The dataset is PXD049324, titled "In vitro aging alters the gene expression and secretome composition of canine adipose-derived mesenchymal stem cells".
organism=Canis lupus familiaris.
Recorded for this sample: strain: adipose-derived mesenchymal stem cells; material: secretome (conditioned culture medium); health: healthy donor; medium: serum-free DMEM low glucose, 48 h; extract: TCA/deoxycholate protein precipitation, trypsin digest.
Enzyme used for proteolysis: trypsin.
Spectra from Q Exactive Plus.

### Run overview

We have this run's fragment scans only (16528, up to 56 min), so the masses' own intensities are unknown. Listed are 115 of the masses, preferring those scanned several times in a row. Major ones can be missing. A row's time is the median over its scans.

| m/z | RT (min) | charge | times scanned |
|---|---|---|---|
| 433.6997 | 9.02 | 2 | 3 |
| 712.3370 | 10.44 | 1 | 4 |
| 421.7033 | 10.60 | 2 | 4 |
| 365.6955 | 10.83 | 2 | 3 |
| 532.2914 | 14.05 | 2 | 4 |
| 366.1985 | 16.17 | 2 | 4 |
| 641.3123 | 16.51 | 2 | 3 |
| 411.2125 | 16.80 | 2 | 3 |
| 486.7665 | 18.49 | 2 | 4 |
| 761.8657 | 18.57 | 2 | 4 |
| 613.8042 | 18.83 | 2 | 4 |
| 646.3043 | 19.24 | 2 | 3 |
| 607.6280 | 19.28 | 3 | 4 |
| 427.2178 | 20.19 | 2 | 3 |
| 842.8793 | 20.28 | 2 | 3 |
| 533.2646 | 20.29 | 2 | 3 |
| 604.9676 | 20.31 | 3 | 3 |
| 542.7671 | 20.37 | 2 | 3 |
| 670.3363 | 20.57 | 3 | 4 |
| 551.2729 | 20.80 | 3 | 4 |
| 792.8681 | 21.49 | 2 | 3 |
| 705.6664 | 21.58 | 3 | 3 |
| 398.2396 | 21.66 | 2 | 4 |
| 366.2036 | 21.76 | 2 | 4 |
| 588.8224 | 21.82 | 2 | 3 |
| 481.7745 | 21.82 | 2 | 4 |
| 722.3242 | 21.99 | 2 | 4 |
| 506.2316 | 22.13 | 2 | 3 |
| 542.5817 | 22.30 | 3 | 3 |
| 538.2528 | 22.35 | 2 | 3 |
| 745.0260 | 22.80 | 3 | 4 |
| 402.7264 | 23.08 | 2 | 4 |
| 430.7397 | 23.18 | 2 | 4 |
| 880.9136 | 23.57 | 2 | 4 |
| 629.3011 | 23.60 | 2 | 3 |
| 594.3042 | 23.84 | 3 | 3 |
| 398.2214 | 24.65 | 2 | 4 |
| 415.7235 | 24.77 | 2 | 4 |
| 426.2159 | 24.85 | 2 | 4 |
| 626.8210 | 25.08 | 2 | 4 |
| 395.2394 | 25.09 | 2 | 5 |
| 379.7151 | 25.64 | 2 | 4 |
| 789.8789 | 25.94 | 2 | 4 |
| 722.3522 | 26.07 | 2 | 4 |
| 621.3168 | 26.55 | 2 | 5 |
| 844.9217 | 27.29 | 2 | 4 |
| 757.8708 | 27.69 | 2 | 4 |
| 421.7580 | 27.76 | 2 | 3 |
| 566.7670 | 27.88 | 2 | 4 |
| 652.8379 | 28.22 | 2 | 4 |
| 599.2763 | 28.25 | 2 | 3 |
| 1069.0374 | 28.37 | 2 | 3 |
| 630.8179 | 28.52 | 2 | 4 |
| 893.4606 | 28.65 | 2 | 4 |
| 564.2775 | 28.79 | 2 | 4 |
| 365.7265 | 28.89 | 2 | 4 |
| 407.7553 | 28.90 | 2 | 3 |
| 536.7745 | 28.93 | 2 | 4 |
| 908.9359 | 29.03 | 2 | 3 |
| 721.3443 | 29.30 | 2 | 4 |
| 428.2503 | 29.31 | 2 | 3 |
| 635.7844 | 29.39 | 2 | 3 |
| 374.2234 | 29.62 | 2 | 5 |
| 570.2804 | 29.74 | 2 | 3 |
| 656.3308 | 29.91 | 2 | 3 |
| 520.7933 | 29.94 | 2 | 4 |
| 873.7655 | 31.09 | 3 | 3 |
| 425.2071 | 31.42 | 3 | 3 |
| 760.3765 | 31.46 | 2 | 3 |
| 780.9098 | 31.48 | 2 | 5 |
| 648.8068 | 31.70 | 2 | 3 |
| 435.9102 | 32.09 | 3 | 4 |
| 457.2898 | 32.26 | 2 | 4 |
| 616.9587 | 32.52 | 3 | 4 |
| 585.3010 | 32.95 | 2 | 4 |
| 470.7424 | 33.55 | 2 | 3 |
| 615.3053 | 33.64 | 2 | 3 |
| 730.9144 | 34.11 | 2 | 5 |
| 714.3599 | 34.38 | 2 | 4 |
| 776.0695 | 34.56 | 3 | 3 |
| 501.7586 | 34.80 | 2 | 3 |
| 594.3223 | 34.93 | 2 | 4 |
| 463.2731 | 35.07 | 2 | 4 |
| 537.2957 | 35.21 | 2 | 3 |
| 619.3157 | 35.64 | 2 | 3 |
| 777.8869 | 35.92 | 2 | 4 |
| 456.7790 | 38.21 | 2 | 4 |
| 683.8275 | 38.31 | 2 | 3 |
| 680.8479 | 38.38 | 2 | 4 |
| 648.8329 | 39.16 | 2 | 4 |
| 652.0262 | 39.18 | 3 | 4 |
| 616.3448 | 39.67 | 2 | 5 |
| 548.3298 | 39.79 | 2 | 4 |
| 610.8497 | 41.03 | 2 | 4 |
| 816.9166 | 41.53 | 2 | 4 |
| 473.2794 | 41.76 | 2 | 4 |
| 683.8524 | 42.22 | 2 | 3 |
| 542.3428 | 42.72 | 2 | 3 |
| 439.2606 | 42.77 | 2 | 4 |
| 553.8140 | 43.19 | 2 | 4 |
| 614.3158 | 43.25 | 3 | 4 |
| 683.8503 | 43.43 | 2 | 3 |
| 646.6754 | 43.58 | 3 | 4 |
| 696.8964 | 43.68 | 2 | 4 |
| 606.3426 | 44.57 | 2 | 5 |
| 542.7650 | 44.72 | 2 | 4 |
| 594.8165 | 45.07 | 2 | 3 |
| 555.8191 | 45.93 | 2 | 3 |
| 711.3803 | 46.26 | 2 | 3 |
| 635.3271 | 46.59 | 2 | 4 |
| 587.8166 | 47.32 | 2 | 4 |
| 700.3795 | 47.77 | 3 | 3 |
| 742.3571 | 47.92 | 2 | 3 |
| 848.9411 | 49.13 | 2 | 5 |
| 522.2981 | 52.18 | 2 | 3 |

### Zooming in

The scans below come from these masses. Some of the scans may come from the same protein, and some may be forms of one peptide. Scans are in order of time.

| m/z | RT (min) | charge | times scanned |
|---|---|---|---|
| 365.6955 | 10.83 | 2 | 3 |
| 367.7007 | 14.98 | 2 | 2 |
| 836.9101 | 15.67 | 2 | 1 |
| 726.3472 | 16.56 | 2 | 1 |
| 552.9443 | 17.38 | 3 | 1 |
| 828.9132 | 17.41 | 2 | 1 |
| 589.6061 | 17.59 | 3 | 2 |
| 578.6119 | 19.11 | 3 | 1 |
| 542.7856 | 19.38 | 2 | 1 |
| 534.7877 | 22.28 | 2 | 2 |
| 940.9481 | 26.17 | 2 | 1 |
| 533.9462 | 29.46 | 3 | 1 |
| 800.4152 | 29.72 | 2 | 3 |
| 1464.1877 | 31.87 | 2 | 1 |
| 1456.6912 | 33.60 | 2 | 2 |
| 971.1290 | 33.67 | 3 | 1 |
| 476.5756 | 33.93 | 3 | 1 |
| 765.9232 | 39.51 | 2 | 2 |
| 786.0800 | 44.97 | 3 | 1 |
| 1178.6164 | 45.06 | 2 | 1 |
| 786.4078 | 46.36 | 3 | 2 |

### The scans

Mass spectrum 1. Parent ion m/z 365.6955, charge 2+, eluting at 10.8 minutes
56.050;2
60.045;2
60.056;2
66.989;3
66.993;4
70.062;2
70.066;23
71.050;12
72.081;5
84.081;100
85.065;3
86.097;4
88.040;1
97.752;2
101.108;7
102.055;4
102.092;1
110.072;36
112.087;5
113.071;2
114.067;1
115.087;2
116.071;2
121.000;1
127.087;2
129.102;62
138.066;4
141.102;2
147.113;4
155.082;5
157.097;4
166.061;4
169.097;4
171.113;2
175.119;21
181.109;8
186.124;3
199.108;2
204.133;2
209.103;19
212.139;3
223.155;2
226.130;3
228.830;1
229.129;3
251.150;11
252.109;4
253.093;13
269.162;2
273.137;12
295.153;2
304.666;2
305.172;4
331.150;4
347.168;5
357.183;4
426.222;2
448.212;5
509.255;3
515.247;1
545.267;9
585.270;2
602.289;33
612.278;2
Best hit: KGPTGDR (0.95)
Protein: Collagen alpha-2(I) chain (COL1A2, O46392)
Labelled peaks: 70.066 [immonium P]; 84.081 [immonium K-NH3]; 88.040 [immonium D]; 101.108 [a1+]; 112.087 [immonium R-NH3]; 169.097 [b2-NH3+]; 175.119 [y1+]; 186.124 [b2+]; 273.137 [y5++]; 347.168 [y3+]; 357.183 [precursor-NH3++]; 448.212 [y4+]; 545.267 [y5+]; 602.289 [y6+]

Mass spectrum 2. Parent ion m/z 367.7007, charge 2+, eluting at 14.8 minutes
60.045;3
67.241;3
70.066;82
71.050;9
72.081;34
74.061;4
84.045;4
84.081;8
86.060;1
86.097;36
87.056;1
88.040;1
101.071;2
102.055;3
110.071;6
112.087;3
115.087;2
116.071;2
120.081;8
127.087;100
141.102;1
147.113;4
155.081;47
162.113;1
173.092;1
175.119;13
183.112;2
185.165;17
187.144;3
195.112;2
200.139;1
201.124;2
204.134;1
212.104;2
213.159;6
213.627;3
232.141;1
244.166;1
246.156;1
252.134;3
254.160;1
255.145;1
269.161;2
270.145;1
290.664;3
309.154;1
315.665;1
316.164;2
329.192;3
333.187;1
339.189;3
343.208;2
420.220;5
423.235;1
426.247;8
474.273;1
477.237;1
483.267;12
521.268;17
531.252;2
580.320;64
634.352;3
Best hit: GPPGPPGR (0.98)
Protein: Collagen alpha-2(I) chain (COL1A2, O46392)
Labelled peaks: 70.066 [immonium P]; 112.087 [immonium R-NH3]; 127.087 [a2+]; 155.081 [b2+]; 175.119 [y1+]; 195.112 [PP internal]; 213.627 [y4++]; 232.141 [y2+]; 252.134 [b3+]; 290.664 [y6++]; 309.154 [b4+]; 329.192 [y3+]; 339.189 [y7++]; 426.247 [y4+]; 483.267 [y5+]; 580.320 [y6+]

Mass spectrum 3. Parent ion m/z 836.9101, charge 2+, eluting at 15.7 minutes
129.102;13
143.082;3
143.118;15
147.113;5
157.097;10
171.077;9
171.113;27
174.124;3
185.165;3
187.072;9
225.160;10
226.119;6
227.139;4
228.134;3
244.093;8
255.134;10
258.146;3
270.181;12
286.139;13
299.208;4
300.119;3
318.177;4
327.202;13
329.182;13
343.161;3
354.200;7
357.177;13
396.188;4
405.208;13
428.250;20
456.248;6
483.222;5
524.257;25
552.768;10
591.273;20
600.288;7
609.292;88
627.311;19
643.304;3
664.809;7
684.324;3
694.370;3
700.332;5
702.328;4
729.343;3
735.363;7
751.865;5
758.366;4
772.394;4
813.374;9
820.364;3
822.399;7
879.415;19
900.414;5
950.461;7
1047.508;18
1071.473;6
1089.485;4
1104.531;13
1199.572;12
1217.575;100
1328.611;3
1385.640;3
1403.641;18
Best hit: none found

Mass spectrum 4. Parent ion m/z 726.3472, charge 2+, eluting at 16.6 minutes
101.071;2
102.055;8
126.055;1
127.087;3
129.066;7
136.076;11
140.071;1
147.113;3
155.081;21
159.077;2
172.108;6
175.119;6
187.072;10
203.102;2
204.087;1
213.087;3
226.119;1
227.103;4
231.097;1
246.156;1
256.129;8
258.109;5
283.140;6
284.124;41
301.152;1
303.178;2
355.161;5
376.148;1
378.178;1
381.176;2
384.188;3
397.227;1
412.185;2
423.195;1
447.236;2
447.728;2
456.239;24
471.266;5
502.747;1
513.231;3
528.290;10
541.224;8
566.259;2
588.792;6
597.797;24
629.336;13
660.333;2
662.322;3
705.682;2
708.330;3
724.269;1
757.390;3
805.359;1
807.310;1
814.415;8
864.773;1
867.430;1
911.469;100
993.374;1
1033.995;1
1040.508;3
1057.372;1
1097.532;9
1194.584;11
Best hit: AGEPGEPGQTGPAGAR (0.99)
Protein: Collagen alpha-2(I) chain (COL1A2, O46392)
Labelled peaks: 101.071 [a2+]; 102.055 [immonium E]; 127.087 [PG-CO internal]; 129.066 [b2+]; 155.081 [PG internal]; 159.077 [TG internal]; 175.119 [y1+]; 187.072 [GE internal]; 226.119 [GPA internal]; 227.103 [EP internal]; 246.156 [y2+]; 256.129 [TGP internal]; 258.109 [b3+]; 283.140 [PGQ internal]; 284.124 [GEP internal]; 303.178 [y3+]; 355.161 [b4+]; 381.176 [PGEP internal]; 384.188 [a5+]; 412.185 [b5+]; 447.236 [y10-H2O++]; 447.728 [y10-NH3++]; 456.239 [y10++]; 471.266 [y5+]; 513.231 [a6+]; 528.290 [y6+]; 541.224 [b6+]; 566.259 [PGEPGQ internal]; 588.792 [y13-H2O++]; 597.797 [y13++]; 629.336 [y7+]; 662.322 [y14++]; 757.390 [y8+]; 814.415 [y9+]; 911.469 [y10+]; 1040.508 [y11+]; 1097.532 [y12+]; 1194.584 [y13+]

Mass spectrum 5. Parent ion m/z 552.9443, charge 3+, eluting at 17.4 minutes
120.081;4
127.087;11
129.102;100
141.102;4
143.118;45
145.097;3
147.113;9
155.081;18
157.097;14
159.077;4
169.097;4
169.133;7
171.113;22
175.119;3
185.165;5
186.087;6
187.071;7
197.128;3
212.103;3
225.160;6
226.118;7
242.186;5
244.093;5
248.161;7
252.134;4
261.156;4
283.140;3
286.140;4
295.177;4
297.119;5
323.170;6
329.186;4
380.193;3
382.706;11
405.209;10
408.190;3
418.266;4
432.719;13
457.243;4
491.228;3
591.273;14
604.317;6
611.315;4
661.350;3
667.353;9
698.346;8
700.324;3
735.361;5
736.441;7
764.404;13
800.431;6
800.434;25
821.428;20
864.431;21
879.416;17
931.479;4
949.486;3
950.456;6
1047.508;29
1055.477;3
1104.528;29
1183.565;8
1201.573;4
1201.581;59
Best hit: unidentified

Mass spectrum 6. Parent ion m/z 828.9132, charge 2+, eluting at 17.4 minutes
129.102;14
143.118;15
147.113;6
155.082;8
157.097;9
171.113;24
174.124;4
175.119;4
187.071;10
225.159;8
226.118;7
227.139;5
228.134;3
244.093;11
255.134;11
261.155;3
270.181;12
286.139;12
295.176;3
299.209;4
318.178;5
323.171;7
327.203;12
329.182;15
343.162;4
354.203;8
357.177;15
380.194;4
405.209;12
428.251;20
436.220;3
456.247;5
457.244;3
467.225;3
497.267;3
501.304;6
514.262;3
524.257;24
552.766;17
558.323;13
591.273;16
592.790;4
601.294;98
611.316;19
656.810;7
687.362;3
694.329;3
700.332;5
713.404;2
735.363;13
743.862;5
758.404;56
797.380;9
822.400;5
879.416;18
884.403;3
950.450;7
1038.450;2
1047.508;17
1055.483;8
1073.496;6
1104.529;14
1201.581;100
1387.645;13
Best hit: unassigned

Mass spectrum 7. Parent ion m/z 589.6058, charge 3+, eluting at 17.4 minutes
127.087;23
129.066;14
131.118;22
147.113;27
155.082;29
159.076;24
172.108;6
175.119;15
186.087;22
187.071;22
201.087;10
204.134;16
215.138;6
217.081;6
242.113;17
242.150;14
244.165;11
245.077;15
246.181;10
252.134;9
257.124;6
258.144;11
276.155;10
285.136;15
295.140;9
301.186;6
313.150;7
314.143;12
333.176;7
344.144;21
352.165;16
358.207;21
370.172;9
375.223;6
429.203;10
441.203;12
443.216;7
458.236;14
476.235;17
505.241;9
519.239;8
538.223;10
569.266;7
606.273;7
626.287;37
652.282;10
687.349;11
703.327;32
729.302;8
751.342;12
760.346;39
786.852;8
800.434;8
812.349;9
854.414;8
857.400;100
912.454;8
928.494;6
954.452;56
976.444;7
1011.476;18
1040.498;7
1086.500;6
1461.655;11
Best hit: GEPGSAGAQGPPGPSGEEGK via the M+1 peak (0.99)
Protein: Collagen alpha-2(I) chain (COL1A2, O46392)
Labelled peaks: 127.087 [PG-CO internal]; 129.066 [AG internal]; 147.113 [y1+]; 155.082 [PG internal]; 159.076 [a2+]; 186.087 [QG internal]; 187.071 [b2+]; 204.134 [y2+]; 242.113 [PGS internal]; 252.134 [GPP internal]; 257.124 [GAQ internal]; 313.150 [PGSA internal]; 333.176 [y3+]; 352.165 [y7++]; 370.172 [PGSAG internal]; 429.203 [y9++]; 519.239 [y5+]; 538.223 [b7-H2O+]; 606.273 [y6+]; 703.327 [y7+]; 760.346 [y8+]; 812.349 [b10+]; 857.400 [y9+]; 954.452 [y10+]; 1011.476 [y11+]

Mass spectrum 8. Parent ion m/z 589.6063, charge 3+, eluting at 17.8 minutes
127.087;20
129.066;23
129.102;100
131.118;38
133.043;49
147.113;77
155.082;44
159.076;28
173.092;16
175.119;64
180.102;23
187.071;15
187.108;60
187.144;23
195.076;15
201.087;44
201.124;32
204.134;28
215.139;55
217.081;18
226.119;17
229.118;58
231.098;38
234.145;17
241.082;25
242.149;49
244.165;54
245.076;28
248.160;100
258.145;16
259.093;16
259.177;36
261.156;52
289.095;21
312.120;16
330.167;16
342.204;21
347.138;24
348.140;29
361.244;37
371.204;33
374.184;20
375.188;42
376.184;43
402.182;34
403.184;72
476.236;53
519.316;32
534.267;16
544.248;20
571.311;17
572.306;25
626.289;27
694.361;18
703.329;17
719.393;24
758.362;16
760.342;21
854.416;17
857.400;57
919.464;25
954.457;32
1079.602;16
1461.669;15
Best hit: GEPGSAGAQGPPGPSGEEGK via the M+1 peak (0.90)
Protein: Collagen alpha-2(I) chain (COL1A2, O46392)
Labelled peaks: 129.102 [y1-H2O+]; 147.113 [y1+]; 159.076 [a2+]; 187.071 [b2+]; 187.108 [y2-NH3+]; 204.134 [y2+]; 703.329 [y7+]; 760.342 [y8+]; 857.400 [y9+]; 954.457 [y10+]

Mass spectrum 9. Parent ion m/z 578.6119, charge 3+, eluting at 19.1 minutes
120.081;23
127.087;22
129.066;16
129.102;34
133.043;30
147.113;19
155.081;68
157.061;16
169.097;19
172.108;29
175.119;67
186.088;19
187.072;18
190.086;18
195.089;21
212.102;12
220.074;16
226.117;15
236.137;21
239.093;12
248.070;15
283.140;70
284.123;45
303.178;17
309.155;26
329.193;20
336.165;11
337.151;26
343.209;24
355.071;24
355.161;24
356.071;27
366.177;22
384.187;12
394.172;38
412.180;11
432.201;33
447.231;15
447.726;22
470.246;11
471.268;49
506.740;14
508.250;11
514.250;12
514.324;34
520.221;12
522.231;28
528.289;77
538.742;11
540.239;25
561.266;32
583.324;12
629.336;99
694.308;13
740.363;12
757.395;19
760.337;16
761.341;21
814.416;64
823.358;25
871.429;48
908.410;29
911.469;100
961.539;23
Compared with scan 4, the neutral mass is about 282.13 Da heavier. The peaks in common include that scan's y1+, y3+, y5+, y6+, y7+, y8+, y9+ and y10+. Shifted by that mass: scan 4's b3+ to 540.239 (b6+ here), b6+ to 823.358 (b9+ here).
Best hit: QGPAGEPGEPGQTGPAGAR (0.99)
Protein: Collagen alpha-2(I) chain (COL1A2, O46392)
Labelled peaks: 127.087 [GP-CO internal]; 129.066 [AG internal]; 155.081 [GP internal]; 169.097 [PA internal]; 175.119 [y1+]; 186.088 [b2+]; 187.072 [GE internal]; 226.117 [GPA internal]; 236.137 [y5++]; 283.140 [b3+]; 284.123 [GEP internal]; 303.178 [y3+]; 336.165 [b4-H2O+]; 337.151 [b4-NH3+]; 355.161 [PAGE internal]; 384.187 [PGQT internal]; 394.172 [b5-NH3+]; 412.180 [EPGQ internal]; 447.231 [y10-H2O++]; 447.726 [y10-NH3++]; 471.268 [y5+]; 522.231 [b6-H2O+]; 528.289 [y6+]; 540.239 [b6+]; 629.336 [y7+]; 740.363 [y8-NH3+]; 757.395 [y8+]; 814.416 [y9+]; 823.358 [b9+]; 911.469 [y10+]

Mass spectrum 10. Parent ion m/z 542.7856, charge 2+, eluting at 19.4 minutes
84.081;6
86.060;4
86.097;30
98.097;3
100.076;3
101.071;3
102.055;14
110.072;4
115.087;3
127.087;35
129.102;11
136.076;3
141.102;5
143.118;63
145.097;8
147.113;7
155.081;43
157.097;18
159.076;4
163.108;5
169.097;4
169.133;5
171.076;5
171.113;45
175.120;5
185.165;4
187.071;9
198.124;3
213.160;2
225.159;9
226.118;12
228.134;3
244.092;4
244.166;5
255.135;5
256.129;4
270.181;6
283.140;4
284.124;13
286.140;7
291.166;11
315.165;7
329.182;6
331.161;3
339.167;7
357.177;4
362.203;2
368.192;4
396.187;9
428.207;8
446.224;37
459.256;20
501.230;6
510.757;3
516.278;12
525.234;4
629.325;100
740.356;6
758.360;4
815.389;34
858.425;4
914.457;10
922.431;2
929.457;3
Best hit: GIVGEP(ox)GPAGSK (0.45); alternatively GLVGEP(ox)GPAGSK (0.45)
Protein: Collagen alpha-2(I) chain (COL1A2, O46392)
Labelled peaks (best match): 84.081 [immonium K-NH3]; 86.097 [immonium L/I]; 102.055 [immonium E]; 127.087 [GP-CO internal]; 129.102 [y1-H2O+]; 141.102 [PA-CO internal]; 143.118 [a2+]; 147.113 [y1+]; 155.081 [GP internal]; 157.097 [VG internal]; 159.076 [GE-CO internal]; 169.097 [PA internal]; 171.076 [P(ox)G internal]; 171.113 [b2+]; 185.165 [IV-CO internal]; 187.071 [GE internal]; 213.160 [IV internal]; 226.118 [GPA internal]; 270.181 [b3+]; 283.140 [GPAG internal]; 286.140 [VGE internal]; 291.166 [y3+]; 315.165 [y7++]; 339.167 [P(ox)GPA internal]; 362.203 [y4+]; 396.187 [P(ox)GPAG internal]; 459.256 [y5+]; 516.278 [y6+]; 629.325 [y7+]; 740.356 [y8-H2O+]; 758.360 [y8+]; 815.389 [y9+]; 914.457 [y10+]

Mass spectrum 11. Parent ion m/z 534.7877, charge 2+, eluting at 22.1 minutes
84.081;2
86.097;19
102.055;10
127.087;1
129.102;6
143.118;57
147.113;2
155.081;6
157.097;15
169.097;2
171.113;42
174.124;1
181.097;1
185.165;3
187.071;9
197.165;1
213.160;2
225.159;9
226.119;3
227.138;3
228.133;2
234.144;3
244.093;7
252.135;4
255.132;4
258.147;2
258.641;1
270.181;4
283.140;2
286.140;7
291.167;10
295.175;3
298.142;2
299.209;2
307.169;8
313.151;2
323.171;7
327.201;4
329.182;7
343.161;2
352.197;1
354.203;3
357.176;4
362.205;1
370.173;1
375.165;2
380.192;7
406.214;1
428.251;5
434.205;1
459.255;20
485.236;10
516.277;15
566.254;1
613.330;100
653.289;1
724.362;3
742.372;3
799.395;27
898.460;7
Best hit: GIVGEPGPAGSK (0.50); alternatively GLVGEPGPAGSK (0.50)
Protein: Collagen alpha-2(I) chain (COL1A2, O46392)
Labelled peaks (best match): 84.081 [immonium K-NH3]; 86.097 [immonium L/I]; 102.055 [immonium E]; 127.087 [PG-CO internal]; 129.102 [y1-H2O+]; 143.118 [a2+]; 147.113 [y1+]; 155.081 [PG internal]; 157.097 [VG internal]; 169.097 [PA internal]; 171.113 [b2+]; 185.165 [IV-CO internal]; 187.071 [GE internal]; 213.160 [IV internal]; 226.119 [GPA internal]; 234.144 [y2+]; 252.135 [PGP internal]; 258.641 [y6++]; 270.181 [b3+]; 283.140 [GPAG internal]; 286.140 [VGE internal]; 291.167 [y3+]; 299.209 [a4+]; 307.169 [y7++]; 313.151 [PAGS internal]; 323.171 [PGPA internal]; 327.201 [b4+]; 362.205 [y4+]; 380.192 [PGPAG internal]; 459.255 [y5+]; 516.277 [y6+]; 613.330 [y7+]; 724.362 [y8-H2O+]; 742.372 [y8+]; 799.395 [y9+]; 898.460 [y10+]

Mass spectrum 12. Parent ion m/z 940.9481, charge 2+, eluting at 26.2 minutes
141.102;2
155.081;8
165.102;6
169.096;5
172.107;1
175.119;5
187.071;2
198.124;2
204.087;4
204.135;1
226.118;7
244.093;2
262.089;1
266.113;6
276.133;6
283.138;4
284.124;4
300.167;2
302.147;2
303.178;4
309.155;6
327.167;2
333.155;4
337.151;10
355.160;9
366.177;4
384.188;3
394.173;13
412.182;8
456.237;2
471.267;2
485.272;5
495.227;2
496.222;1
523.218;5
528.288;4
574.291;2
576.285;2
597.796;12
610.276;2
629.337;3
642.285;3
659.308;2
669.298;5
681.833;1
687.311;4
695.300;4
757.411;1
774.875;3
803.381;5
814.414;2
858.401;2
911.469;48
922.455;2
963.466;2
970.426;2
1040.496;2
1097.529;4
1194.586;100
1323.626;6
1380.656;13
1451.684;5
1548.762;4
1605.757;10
Compared with scan 9, this peptide measures about 147.07 Da heavier. The peaks in common include that scan's y1+, y3+, y5+, y6+, y7+, y9+ and y10+. Shifted by that mass: that scan's b2+ to 333.155 (b3+ here), b6+ to 687.311 (b7+ here), b9+ to 970.426 (b10+ here).
Best hit: FQGPAGEPGEPGQTGPAGAR (0.99)
Protein: Collagen alpha-2(I) chain (COL1A2, O46392)
Labelled peaks: 141.102 [PA-CO internal]; 155.081 [GP internal]; 169.096 [PA internal]; 175.119 [y1+]; 187.071 [GE internal]; 226.118 [GPA internal]; 266.113 [GEP-H2O internal]; 276.133 [b2+]; 283.138 [QGP internal]; 284.124 [GEP internal]; 303.178 [y3+]; 327.167 [TGPA internal]; 333.155 [b3+]; 355.160 [PAGE internal]; 384.188 [PGQT internal]; 412.182 [EPGQ internal]; 456.237 [y10++]; 471.267 [y5+]; 528.288 [y6+]; 597.796 [y13++]; 629.337 [y7+]; 669.298 [b7-H2O+]; 687.311 [b7+]; 774.875 [y17++]; 803.381 [y18++]; 814.414 [y9+]; 858.401 [y19-H2O++]; 911.469 [y10+]; 970.426 [b10+]; 1097.529 [y12+]; 1194.586 [y13+]; 1323.626 [y14+]; 1380.656 [y15+]; 1451.684 [y16+]; 1605.757 [y18+]

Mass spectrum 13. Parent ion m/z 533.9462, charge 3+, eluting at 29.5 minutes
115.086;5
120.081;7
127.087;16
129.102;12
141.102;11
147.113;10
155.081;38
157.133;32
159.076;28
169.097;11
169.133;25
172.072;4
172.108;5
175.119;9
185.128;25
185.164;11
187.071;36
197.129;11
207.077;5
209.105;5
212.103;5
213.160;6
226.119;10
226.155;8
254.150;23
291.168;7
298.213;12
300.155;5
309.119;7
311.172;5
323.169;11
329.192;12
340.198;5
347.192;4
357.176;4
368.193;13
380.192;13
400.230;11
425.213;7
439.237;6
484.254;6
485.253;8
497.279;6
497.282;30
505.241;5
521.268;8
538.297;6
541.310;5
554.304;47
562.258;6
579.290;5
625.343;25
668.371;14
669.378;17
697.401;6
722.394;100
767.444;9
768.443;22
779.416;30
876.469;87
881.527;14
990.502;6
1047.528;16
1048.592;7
Best hit: GEIGPVGNPGPAGPAGPR (0.99)
Protein: Collagen alpha-2(I) chain (COL1A2, O46392)
Labelled peaks: 127.087 [GP-CO internal]; 141.102 [PA-CO internal]; 155.081 [GP internal]; 159.076 [a2+]; 169.097 [PA internal]; 169.133 [PV-CO internal]; 172.072 [GN internal]; 175.119 [y1+]; 187.071 [b2+]; 197.129 [PV internal]; 212.103 [NP internal]; 226.119 [GPA internal]; 254.150 [GPV internal]; 300.155 [b3+]; 311.172 [GPVG internal]; 323.169 [PGPA internal]; 329.192 [y3+]; 357.176 [b4+]; 368.193 [PVGN internal]; 380.192 [PGPAG internal]; 400.230 [y4+]; 497.282 [y5+]; 554.304 [y6+]; 625.343 [y7+]; 722.394 [y8+]; 779.416 [y9+]; 876.469 [y10+]; 990.502 [y11+]; 1047.528 [y12+]

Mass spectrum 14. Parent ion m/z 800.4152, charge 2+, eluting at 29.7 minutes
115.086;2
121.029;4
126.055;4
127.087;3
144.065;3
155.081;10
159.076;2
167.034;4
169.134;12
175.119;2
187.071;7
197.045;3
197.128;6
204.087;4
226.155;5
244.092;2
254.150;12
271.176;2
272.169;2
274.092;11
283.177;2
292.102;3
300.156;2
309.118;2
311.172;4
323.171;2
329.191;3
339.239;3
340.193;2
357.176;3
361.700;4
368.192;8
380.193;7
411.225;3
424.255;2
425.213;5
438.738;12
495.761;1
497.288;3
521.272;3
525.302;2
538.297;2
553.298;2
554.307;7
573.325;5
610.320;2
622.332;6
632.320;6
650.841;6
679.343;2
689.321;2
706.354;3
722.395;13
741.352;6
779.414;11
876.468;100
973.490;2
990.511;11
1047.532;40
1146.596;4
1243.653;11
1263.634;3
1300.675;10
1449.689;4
Same neutral mass as scan 13, in a different charge state and at about the same time. Recurring here: that scan's y3+, y5+, y6+, y8+, y9+, y10+, y11+ and y12+.
Best hit: GEIGPVGNPGPAGPAGPR (0.99)
Protein: Collagen alpha-2(I) chain (COL1A2, O46392)
Labelled peaks: 127.087 [GP-CO internal]; 155.081 [GP internal]; 159.076 [a2+]; 169.134 [PV-CO internal]; 175.119 [y1+]; 187.071 [b2+]; 197.128 [PV internal]; 254.150 [GPV internal]; 272.169 [y2+]; 300.156 [b3+]; 311.172 [GPVG internal]; 323.171 [PGPA internal]; 329.191 [y3+]; 357.176 [b4+]; 368.192 [PVGN internal]; 380.193 [PGPAG internal]; 438.738 [y10++]; 495.761 [y11++]; 497.288 [y5+]; 525.302 [a6+]; 553.298 [b6+]; 554.307 [y6+]; 610.320 [b7+]; 622.332 [y14++]; 650.841 [y15++]; 706.354 [b8-H2O+]; 722.395 [y8+]; 779.414 [y9+]; 876.468 [y10+]; 973.490 [y11-NH3+]; 990.511 [y11+]; 1047.532 [y12+]; 1146.596 [y13+]; 1243.653 [y14+]; 1300.675 [y15+]

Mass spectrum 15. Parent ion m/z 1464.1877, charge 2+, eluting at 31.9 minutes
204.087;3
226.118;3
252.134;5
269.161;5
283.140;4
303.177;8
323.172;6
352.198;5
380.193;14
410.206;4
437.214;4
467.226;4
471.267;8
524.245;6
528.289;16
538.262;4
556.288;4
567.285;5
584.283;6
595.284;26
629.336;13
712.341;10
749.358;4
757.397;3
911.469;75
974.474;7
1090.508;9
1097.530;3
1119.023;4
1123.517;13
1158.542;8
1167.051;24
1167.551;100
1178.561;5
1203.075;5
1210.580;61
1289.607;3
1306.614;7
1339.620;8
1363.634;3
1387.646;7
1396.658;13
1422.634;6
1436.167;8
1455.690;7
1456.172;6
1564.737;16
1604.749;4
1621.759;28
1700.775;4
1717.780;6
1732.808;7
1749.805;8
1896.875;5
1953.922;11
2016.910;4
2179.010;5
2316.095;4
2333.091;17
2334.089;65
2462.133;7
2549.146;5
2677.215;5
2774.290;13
Against scan 12, the neutral mass is about 1046.48 Da heavier. The peaks in common include that scan's y3+, y5+, y6+, y7+, y10+ and y12+. Shifted by that mass: that scan's b10+ to 2016.910 (b23+ here).
Best hit: GPPGASGAPGPQGFQGPAGEP(ox)GEPGQTGPAGAR (0.90)
Protein: Collagen alpha-2(I) chain (COL1A2, O46392)
Labelled peaks: 226.118 [PQ internal]; 252.134 [b3+]; 283.140 [GPQ internal]; 303.177 [y3+]; 323.172 [PPGA internal]; 352.198 [a5+]; 380.193 [b5+]; 410.206 [PPGAS internal]; 437.214 [PGPQG internal]; 467.226 [b6+]; 471.267 [y5+]; 524.245 [b7+]; 528.289 [y6+]; 538.262 [PGQTGP internal]; 567.285 [a8+]; 584.283 [PGPQGF internal]; 595.284 [b8+]; 629.336 [y7+]; 749.358 [b10+]; 757.397 [y8+]; 911.469 [y10+]; 974.474 [b12+]; 1097.530 [y12+]; 1158.542 [y25-NH3++]; 1167.051 [y25++]; 1178.561 [b14+]; 1210.580 [y13+]; 1306.614 [b15+]; 1339.620 [y14+]; 1363.634 [b16+]; 1396.658 [y15+]; 1564.737 [y17+]; 1621.759 [y18+]; 1700.775 [b20-NH3+]; 1717.780 [b20+]; 1749.805 [y19+]; 1896.875 [y20+]; 1953.922 [y21+]; 2016.910 [b23+]; 2179.010 [y23+]; 2333.091 [y25+]

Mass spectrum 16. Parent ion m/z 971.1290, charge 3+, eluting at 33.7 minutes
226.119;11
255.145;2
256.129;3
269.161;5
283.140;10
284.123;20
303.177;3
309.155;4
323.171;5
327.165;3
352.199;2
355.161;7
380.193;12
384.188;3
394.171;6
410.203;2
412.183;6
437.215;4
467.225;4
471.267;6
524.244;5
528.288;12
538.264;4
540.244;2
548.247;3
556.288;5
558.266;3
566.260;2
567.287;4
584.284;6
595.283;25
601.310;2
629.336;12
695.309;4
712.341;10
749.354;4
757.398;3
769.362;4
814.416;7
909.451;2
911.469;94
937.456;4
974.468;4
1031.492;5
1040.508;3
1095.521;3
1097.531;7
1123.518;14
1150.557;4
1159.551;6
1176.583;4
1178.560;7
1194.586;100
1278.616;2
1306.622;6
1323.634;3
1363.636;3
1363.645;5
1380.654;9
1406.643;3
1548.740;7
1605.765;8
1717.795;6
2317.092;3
Compared with scan 15, the neutral mass is about 16.00 Da lighter. Recurring here: scan 15's b20+, y3+, y5+, y6+, y7+, y8+, y10+ and y12+. Moved by the same mass: that scan's y13+ to 1194.586, y14+ to 1323.634, y15+ to 1380.654, y17+ to 1548.740, y18+ to 1605.765.
Best hit: GPPGASGAPGPQGFQGPAGEPGEPGQTGPAGAR (0.99)
Protein: Collagen alpha-2(I) chain (COL1A2, O46392)
Labelled peaks: 226.119 [PQ internal]; 256.129 [TGP internal]; 283.140 [GPQ internal]; 284.123 [GEP internal]; 303.177 [y3+]; 309.155 [b4+]; 323.171 [PPGA internal]; 327.165 [TGPA internal]; 352.199 [a5+]; 355.161 [PAGE internal]; 380.193 [b5+]; 384.188 [PGQT internal]; 410.203 [PPGAS internal]; 412.183 [EPGQ internal]; 437.215 [PGPQG internal]; 467.225 [b6+]; 471.267 [y5+]; 524.244 [b7+]; 528.288 [y6+]; 538.264 [PGQTGP internal]; 558.266 [PQGFQ internal]; 566.260 [PGEPGQ internal]; 567.287 [a8+]; 584.284 [PGPQGF internal]; 595.283 [b8+]; 629.336 [y7+]; 749.354 [b10+]; 757.398 [y8+]; 814.416 [y9+]; 911.469 [y10+]; 974.468 [b12+]; 1031.492 [b13+]; 1040.508 [y11+]; 1097.531 [y12+]; 1150.557 [a14+]; 1176.583 [y13-H2O+]; 1178.560 [b14+]; 1194.586 [y13+]; 1278.616 [a15+]; 1306.622 [b15+]; 1323.634 [y14+]; 1363.636 [b16+]; 1380.654 [y15+]; 1548.740 [y17+]; 1605.765 [y18+]; 1717.795 [b20+]; 2317.092 [y25+]

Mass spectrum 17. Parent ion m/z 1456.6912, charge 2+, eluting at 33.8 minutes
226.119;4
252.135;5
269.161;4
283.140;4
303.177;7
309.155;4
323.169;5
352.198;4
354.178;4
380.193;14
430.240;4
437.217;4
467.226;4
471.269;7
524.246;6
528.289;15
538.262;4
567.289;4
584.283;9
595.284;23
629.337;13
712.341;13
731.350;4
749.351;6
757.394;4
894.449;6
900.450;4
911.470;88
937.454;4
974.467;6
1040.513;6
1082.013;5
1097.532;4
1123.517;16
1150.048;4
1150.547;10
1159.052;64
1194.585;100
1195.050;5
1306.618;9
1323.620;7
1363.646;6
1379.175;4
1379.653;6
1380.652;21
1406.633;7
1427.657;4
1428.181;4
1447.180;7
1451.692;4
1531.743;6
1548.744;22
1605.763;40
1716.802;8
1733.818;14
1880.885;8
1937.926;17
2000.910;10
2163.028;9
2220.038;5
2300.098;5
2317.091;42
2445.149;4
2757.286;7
Best hit: GPPGASGAPGPQGFQGPAGEPGEPGQTGPAGAR via the M+1 peak (0.99)
Protein: Collagen alpha-2(I) chain (COL1A2, O46392)
Labelled peaks: 226.119 [PQ internal]; 252.135 [b3+]; 283.140 [GPQ internal]; 303.177 [y3+]; 309.155 [b4+]; 323.169 [PPGA internal]; 352.198 [a5+]; 354.178 [QGPA internal]; 380.193 [b5+]; 437.217 [PGPQG internal]; 467.226 [b6+]; 471.269 [y5+]; 524.246 [b7+]; 528.289 [y6+]; 538.262 [PGQTGP internal]; 567.289 [a8+]; 584.283 [PGPQGF internal]; 595.284 [b8+]; 629.337 [y7+]; 731.350 [b10-H2O+]; 749.351 [b10+]; 757.394 [y8+]; 894.449 [y10-NH3+]; 911.470 [y10+]; 974.467 [b12+]; 1040.513 [y11+]; 1082.013 [y23++]; 1097.532 [y12+]; 1150.048 [y25-H2O++]; 1150.547 [y25-NH3++]; 1159.052 [y25++]; 1194.585 [y13+]; 1306.618 [b15+]; 1323.620 [y14+]; 1363.646 [b16+]; 1380.652 [y15+]; 1447.180 [precursor-H2O++]; 1451.692 [y16+]; 1531.743 [b18+]; 1548.744 [y17+]; 1605.763 [y18+]; 1716.802 [y19-NH3+]; 1733.818 [y19+]; 1880.885 [y20+]; 1937.926 [y21+]; 2000.910 [b23+]; 2163.028 [y23+]; 2220.038 [y24+]; 2300.098 [y25-NH3+]; 2317.091 [y25+]; 2445.149 [y27+]; 2757.286 [y31+]

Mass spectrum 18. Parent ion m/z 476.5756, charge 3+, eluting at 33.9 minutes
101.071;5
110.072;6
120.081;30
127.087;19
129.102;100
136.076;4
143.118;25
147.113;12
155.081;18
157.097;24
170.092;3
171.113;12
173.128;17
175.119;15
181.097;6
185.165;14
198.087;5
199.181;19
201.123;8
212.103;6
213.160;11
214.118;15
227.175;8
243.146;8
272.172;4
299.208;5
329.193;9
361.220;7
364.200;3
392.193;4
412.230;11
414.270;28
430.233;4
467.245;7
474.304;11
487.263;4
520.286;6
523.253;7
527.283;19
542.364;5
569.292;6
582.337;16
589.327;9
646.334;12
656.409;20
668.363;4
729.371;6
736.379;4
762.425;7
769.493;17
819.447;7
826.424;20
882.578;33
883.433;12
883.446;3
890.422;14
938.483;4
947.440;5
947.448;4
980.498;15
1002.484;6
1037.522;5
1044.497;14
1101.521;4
Best hit: GVGLGPGPM(ox)GLM(ox)GPR (0.99)
Protein: Collagen alpha-2(I) chain (COL1A2, O46392)
Labelled peaks: 129.102 [a2+]; 157.097 [b2+]; 175.119 [y1+]; 212.103 [GPG internal]; 214.118 [b3+]; 272.172 [y2+]; 329.193 [y3+]; 412.230 [y4-CH4SO+]; 520.286 [b7-H2O+]; 582.337 [y6-CH4SO+]; 646.334 [y6+]; 729.371 [y7-CH4SO+]; 826.424 [y8-CH4SO+]; 883.446 [y9-CH4SO+]; 890.422 [y8+]; 947.440 [y9+]; 980.498 [y10-CH4SO+]; 1037.522 [y11-CH4SO+]; 1044.497 [y10+]; 1101.521 [y11+]

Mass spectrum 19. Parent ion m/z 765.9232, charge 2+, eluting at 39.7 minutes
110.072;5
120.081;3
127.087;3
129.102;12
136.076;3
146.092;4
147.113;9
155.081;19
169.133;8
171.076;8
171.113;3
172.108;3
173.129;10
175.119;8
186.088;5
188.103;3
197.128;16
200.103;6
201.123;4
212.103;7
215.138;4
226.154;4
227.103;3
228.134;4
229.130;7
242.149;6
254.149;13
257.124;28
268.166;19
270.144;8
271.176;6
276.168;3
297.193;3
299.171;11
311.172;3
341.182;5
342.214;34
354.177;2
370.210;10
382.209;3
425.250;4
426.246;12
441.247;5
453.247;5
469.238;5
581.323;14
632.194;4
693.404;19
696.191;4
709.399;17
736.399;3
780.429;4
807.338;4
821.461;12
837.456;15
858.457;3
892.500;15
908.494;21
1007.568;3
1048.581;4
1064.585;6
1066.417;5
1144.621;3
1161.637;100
Best hit: GAAGLPGVAGAP(ox)GLPGPR (0.70); alternatively none of these (0.30)
Protein: Collagen alpha-2(I) chain (COL1A2, O46392), if the peptide is right
Labelled peaks: 127.087 [PG-CO internal]; 155.081 [PG internal]; 171.076 [P(ox)G internal]; 171.113 [GL internal]; 172.108 [a3+]; 175.119 [y1+]; 200.103 [b3+]; 228.134 [GVA internal]; 229.130 [a4+]; 242.149 [AGL internal]; 254.149 [PGV internal]; 257.124 [b4+]; 268.166 [GLP internal]; 299.171 [VAGA internal]; 342.214 [a5+]; 370.210 [b5+]; 382.209 [PGVAG internal]; 426.246 [y4+]; 453.247 [PGVAGA internal]; 581.323 [y13++]; 709.399 [y7+]; 780.429 [y8+]; 837.456 [y9+]; 908.494 [y10+]; 1007.568 [y11+]; 1064.585 [y12+]; 1144.621 [y13-NH3+]; 1161.637 [y13+]

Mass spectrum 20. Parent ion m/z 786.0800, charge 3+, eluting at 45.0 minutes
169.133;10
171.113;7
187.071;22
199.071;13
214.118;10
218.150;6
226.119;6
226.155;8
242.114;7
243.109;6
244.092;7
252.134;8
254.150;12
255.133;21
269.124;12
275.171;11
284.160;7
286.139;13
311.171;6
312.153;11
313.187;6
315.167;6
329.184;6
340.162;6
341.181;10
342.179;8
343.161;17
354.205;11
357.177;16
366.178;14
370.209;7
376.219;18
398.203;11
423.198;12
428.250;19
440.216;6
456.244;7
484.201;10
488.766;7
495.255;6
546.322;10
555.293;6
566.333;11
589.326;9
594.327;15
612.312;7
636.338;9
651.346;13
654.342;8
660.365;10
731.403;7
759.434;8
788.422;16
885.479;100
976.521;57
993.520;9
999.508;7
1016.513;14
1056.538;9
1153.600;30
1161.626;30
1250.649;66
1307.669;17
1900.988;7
Best hit: GEVGLPGVSGPVGPPGNPGANGLTGAK (0.99)
Protein: Collagen alpha-2(I) chain (COL1A2, O46392)
Labelled peaks: 171.113 [GL internal]; 187.071 [b2+]; 218.150 [y2+]; 226.119 [PGA internal]; 242.114 [SGP internal]; 243.109 [GAN internal]; 252.134 [GPP internal]; 254.150 [PGV internal]; 269.124 [PGN internal]; 275.171 [y3+]; 286.139 [b3+]; 311.171 [GPVG internal]; 315.167 [a4+]; 329.184 [GLTG internal]; 340.162 [NPGA internal]; 341.181 [PGVS internal]; 343.161 [b4+]; 366.178 [PPGN internal]; 376.219 [y4+]; 398.203 [PGVSG internal]; 423.198 [PGNPG internal]; 428.250 [a5+]; 456.244 [b5+]; 495.255 [PGVSGP internal]; 546.322 [y6+]; 654.342 [y15++]; 660.365 [y7+]; 731.403 [y8+]; 788.422 [y9+]; 885.479 [y10+]; 999.508 [y11+]; 1056.538 [y12+]; 1153.600 [y13+]; 1250.649 [y14+]; 1307.669 [y15+]; 1900.988 [y22+]

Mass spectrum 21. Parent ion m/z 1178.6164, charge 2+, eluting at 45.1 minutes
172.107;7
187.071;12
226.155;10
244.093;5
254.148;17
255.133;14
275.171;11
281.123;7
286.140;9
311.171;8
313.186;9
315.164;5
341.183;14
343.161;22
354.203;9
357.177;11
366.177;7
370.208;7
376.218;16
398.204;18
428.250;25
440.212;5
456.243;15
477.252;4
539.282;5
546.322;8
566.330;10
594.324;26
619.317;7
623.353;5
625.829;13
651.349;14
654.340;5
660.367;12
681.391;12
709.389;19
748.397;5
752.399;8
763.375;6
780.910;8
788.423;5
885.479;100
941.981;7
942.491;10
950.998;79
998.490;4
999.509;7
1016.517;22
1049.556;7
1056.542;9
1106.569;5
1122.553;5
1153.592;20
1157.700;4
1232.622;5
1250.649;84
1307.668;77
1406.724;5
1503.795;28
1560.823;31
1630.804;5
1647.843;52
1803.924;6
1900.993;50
Same neutral mass as scan 20, in a different charge state and at about the same time. The peaks in common include scan 20's y10+, y11+, y12+, y13+, y14+, y15+, y15++ and y22+.
Best hit: GEVGLPGVSGPVGPPGNPGANGLTGAK (0.99)
Protein: Collagen alpha-2(I) chain (COL1A2, O46392)
Labelled peaks: 187.071 [b2+]; 254.148 [PGV internal]; 275.171 [y3+]; 286.140 [b3+]; 311.171 [GPVG internal]; 315.164 [a4+]; 341.183 [PGVS internal]; 343.161 [b4+]; 366.177 [PPGN internal]; 376.218 [y4+]; 398.204 [PGVSG internal]; 428.250 [a5+]; 456.243 [b5+]; 546.322 [y6+]; 625.829 [y14++]; 654.340 [y15++]; 660.367 [y7+]; 681.391 [a8+]; 709.389 [b8+]; 752.399 [y17++]; 780.910 [y18++]; 788.423 [y9+]; 885.479 [y10+]; 941.981 [y22-H2O++]; 942.491 [y22-NH3++]; 950.998 [y22++]; 999.509 [y11+]; 1049.556 [b12+]; 1056.542 [y12+]; 1106.569 [b13+]; 1153.592 [y13+]; 1232.622 [y14-H2O+]; 1250.649 [y14+]; 1307.668 [y15+]; 1406.724 [y16+]; 1503.795 [y17+]; 1560.823 [y18+]; 1630.804 [y19-NH3+]; 1647.843 [y19+]; 1803.924 [y21+]; 1900.993 [y22+]

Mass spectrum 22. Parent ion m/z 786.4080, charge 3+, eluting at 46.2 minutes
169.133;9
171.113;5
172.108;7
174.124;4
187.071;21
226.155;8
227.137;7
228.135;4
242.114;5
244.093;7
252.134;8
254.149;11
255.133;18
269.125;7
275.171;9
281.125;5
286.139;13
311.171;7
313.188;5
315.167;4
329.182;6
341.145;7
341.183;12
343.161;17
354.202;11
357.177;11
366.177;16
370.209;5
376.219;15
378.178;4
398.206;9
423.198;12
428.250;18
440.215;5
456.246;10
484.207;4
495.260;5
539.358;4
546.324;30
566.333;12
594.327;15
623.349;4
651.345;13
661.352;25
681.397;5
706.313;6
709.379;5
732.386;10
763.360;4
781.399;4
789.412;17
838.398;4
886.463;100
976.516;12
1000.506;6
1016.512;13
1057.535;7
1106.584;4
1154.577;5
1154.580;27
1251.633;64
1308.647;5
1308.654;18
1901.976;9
Compared with scan 21, the neutral mass is about 0.98 Da heavier. The peaks in common include that scan's b2+, b3+, b4+, b5+, b13+, y3+, y4+ and y6+. Shifted by that mass: that scan's y7+ to 661.352, y9+ to 789.412, y10+ to 886.463, y11+ to 1000.506, y12+ to 1057.535.
Best hit: GEVGLPGVSGPVGPPGNPGAN(deam)GLTGAK (0.99)
Protein: Collagen alpha-2(I) chain (COL1A2, O46392)
Labelled peaks: 171.113 [GL internal]; 187.071 [b2+]; 242.114 [SGP internal]; 244.093 [GAN(deam) internal]; 252.134 [GPP internal]; 254.149 [PGV internal]; 269.125 [PGN internal]; 275.171 [y3+]; 286.139 [b3+]; 311.171 [GPVG internal]; 315.167 [a4+]; 329.182 [GLTG internal]; 341.145 [PGAN(deam) internal]; 341.183 [PGVS internal]; 343.161 [b4+]; 357.177 [AN(deam)GL internal]; 366.177 [PPGN internal]; 376.219 [y4+]; 398.206 [PGVSG internal]; 423.198 [PGNPG internal]; 428.250 [a5+]; 456.246 [b5+]; 495.260 [PGVSGP internal]; 546.324 [y6+]; 661.352 [y7+]; 732.386 [y8+]; 781.399 [y18++]; 789.412 [y9+]; 886.463 [y10+]; 1000.506 [y11+]; 1057.535 [y12+]; 1106.584 [b13+]; 1154.580 [y13+]; 1251.633 [y14+]; 1308.654 [y15+]; 1901.976 [y22+]

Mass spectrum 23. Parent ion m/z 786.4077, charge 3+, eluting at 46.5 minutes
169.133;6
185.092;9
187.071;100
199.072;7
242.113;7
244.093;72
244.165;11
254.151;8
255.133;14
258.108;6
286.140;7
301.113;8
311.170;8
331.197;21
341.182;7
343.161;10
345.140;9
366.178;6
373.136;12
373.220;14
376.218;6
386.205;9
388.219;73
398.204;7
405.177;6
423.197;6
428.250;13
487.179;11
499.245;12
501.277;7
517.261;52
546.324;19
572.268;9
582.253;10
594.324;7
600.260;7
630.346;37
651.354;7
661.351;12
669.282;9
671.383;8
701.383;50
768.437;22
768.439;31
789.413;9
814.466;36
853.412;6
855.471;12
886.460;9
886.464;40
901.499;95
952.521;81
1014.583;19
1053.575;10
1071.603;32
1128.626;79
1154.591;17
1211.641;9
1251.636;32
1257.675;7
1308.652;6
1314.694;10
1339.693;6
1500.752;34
Same precursor as scan 22 and at about the same time. Recurring here: scan 22's b4+, y4+, y6+, y7+, y9+, y10+, y14+ and y15+.
Best hit: GEVGLPGVSGPVGPPGNPGAN(deam)GLTGAK (0.90)
Protein: Collagen alpha-2(I) chain (COL1A2, O46392)
Labelled peaks: 187.071 [b2+]; 242.113 [SGP internal]; 244.093 [GAN(deam) internal]; 254.151 [PGV internal]; 286.140 [b3+]; 301.113 [GAN(deam)G internal]; 311.170 [GPVG internal]; 341.182 [PGVS internal]; 343.161 [b4+]; 366.178 [PPGN internal]; 376.218 [y4+]; 386.205 [y9-H2O++]; 398.204 [PGVSG internal]; 423.197 [PGNPG internal]; 546.324 [y6+]; 661.351 [y7+]; 789.413 [y9+]; 886.464 [y10+]; 1251.636 [y14+]; 1308.652 [y15+]; 1339.693 [b16-H2O+]

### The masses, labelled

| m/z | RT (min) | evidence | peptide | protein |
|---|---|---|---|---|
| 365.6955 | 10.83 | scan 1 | KGPTGDR | COL1A2 |
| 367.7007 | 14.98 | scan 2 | GPPGPPGR | COL1A2 |
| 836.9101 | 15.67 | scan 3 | unknown | - |
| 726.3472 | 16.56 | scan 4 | AGEPGEPGQTGPAGAR | COL1A2 |
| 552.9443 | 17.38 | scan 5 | unknown | - |
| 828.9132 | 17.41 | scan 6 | unknown | - |
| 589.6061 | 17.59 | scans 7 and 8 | GEPGSAGAQGPPGPSGEEGK via the M+1 peak | COL1A2 |
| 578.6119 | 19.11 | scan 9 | QGPAGEPGEPGQTGPAGAR | COL1A2 |
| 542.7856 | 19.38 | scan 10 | GIVGEP(ox)GPAGSK (I or L uncertain) | COL1A2 |
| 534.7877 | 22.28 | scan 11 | GIVGEPGPAGSK (I or L uncertain) | COL1A2 |
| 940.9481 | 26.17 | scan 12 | FQGPAGEPGEPGQTGPAGAR | COL1A2 |
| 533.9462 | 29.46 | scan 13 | GEIGPVGNPGPAGPAGPR | COL1A2 |
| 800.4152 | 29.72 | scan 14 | GEIGPVGNPGPAGPAGPR | COL1A2 |
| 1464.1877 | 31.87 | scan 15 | GPPGASGAPGPQGFQGPAGEP(ox)GEPGQTGPAGAR | COL1A2 |
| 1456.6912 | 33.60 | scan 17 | GPPGASGAPGPQGFQGPAGEPGEPGQTGPAGAR via the M+1 peak | COL1A2 |
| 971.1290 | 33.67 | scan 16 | GPPGASGAPGPQGFQGPAGEPGEPGQTGPAGAR | COL1A2 |
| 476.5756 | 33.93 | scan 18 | GVGLGPGPM(ox)GLM(ox)GPR | COL1A2 |
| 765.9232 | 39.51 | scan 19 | GAAGLPGVAGAP(ox)GLPGPR (uncertain) | COL1A2, if the peptide is right |
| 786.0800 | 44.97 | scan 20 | GEVGLPGVSGPVGPPGNPGANGLTGAK | COL1A2 |
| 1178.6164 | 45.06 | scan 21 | GEVGLPGVSGPVGPPGNPGANGLTGAK | COL1A2 |
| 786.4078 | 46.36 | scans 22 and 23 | GEVGLPGVSGPVGPPGNPGAN(deam)GLTGAK | COL1A2 |

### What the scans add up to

- Scans 1, 2, 4, 7, 8, 9, 10, 11, 12, 13, 14, 15, 16, 17, 18, 20, 21, 22 and 23: 11 peptides of Collagen alpha-2(I) chain (COL1A2, O46392). These scans cover residues 32-38, 45-52, 85-132, 265-309, 343-354 and 361-380 of its 1366 residues. Scan 19 may belong here too.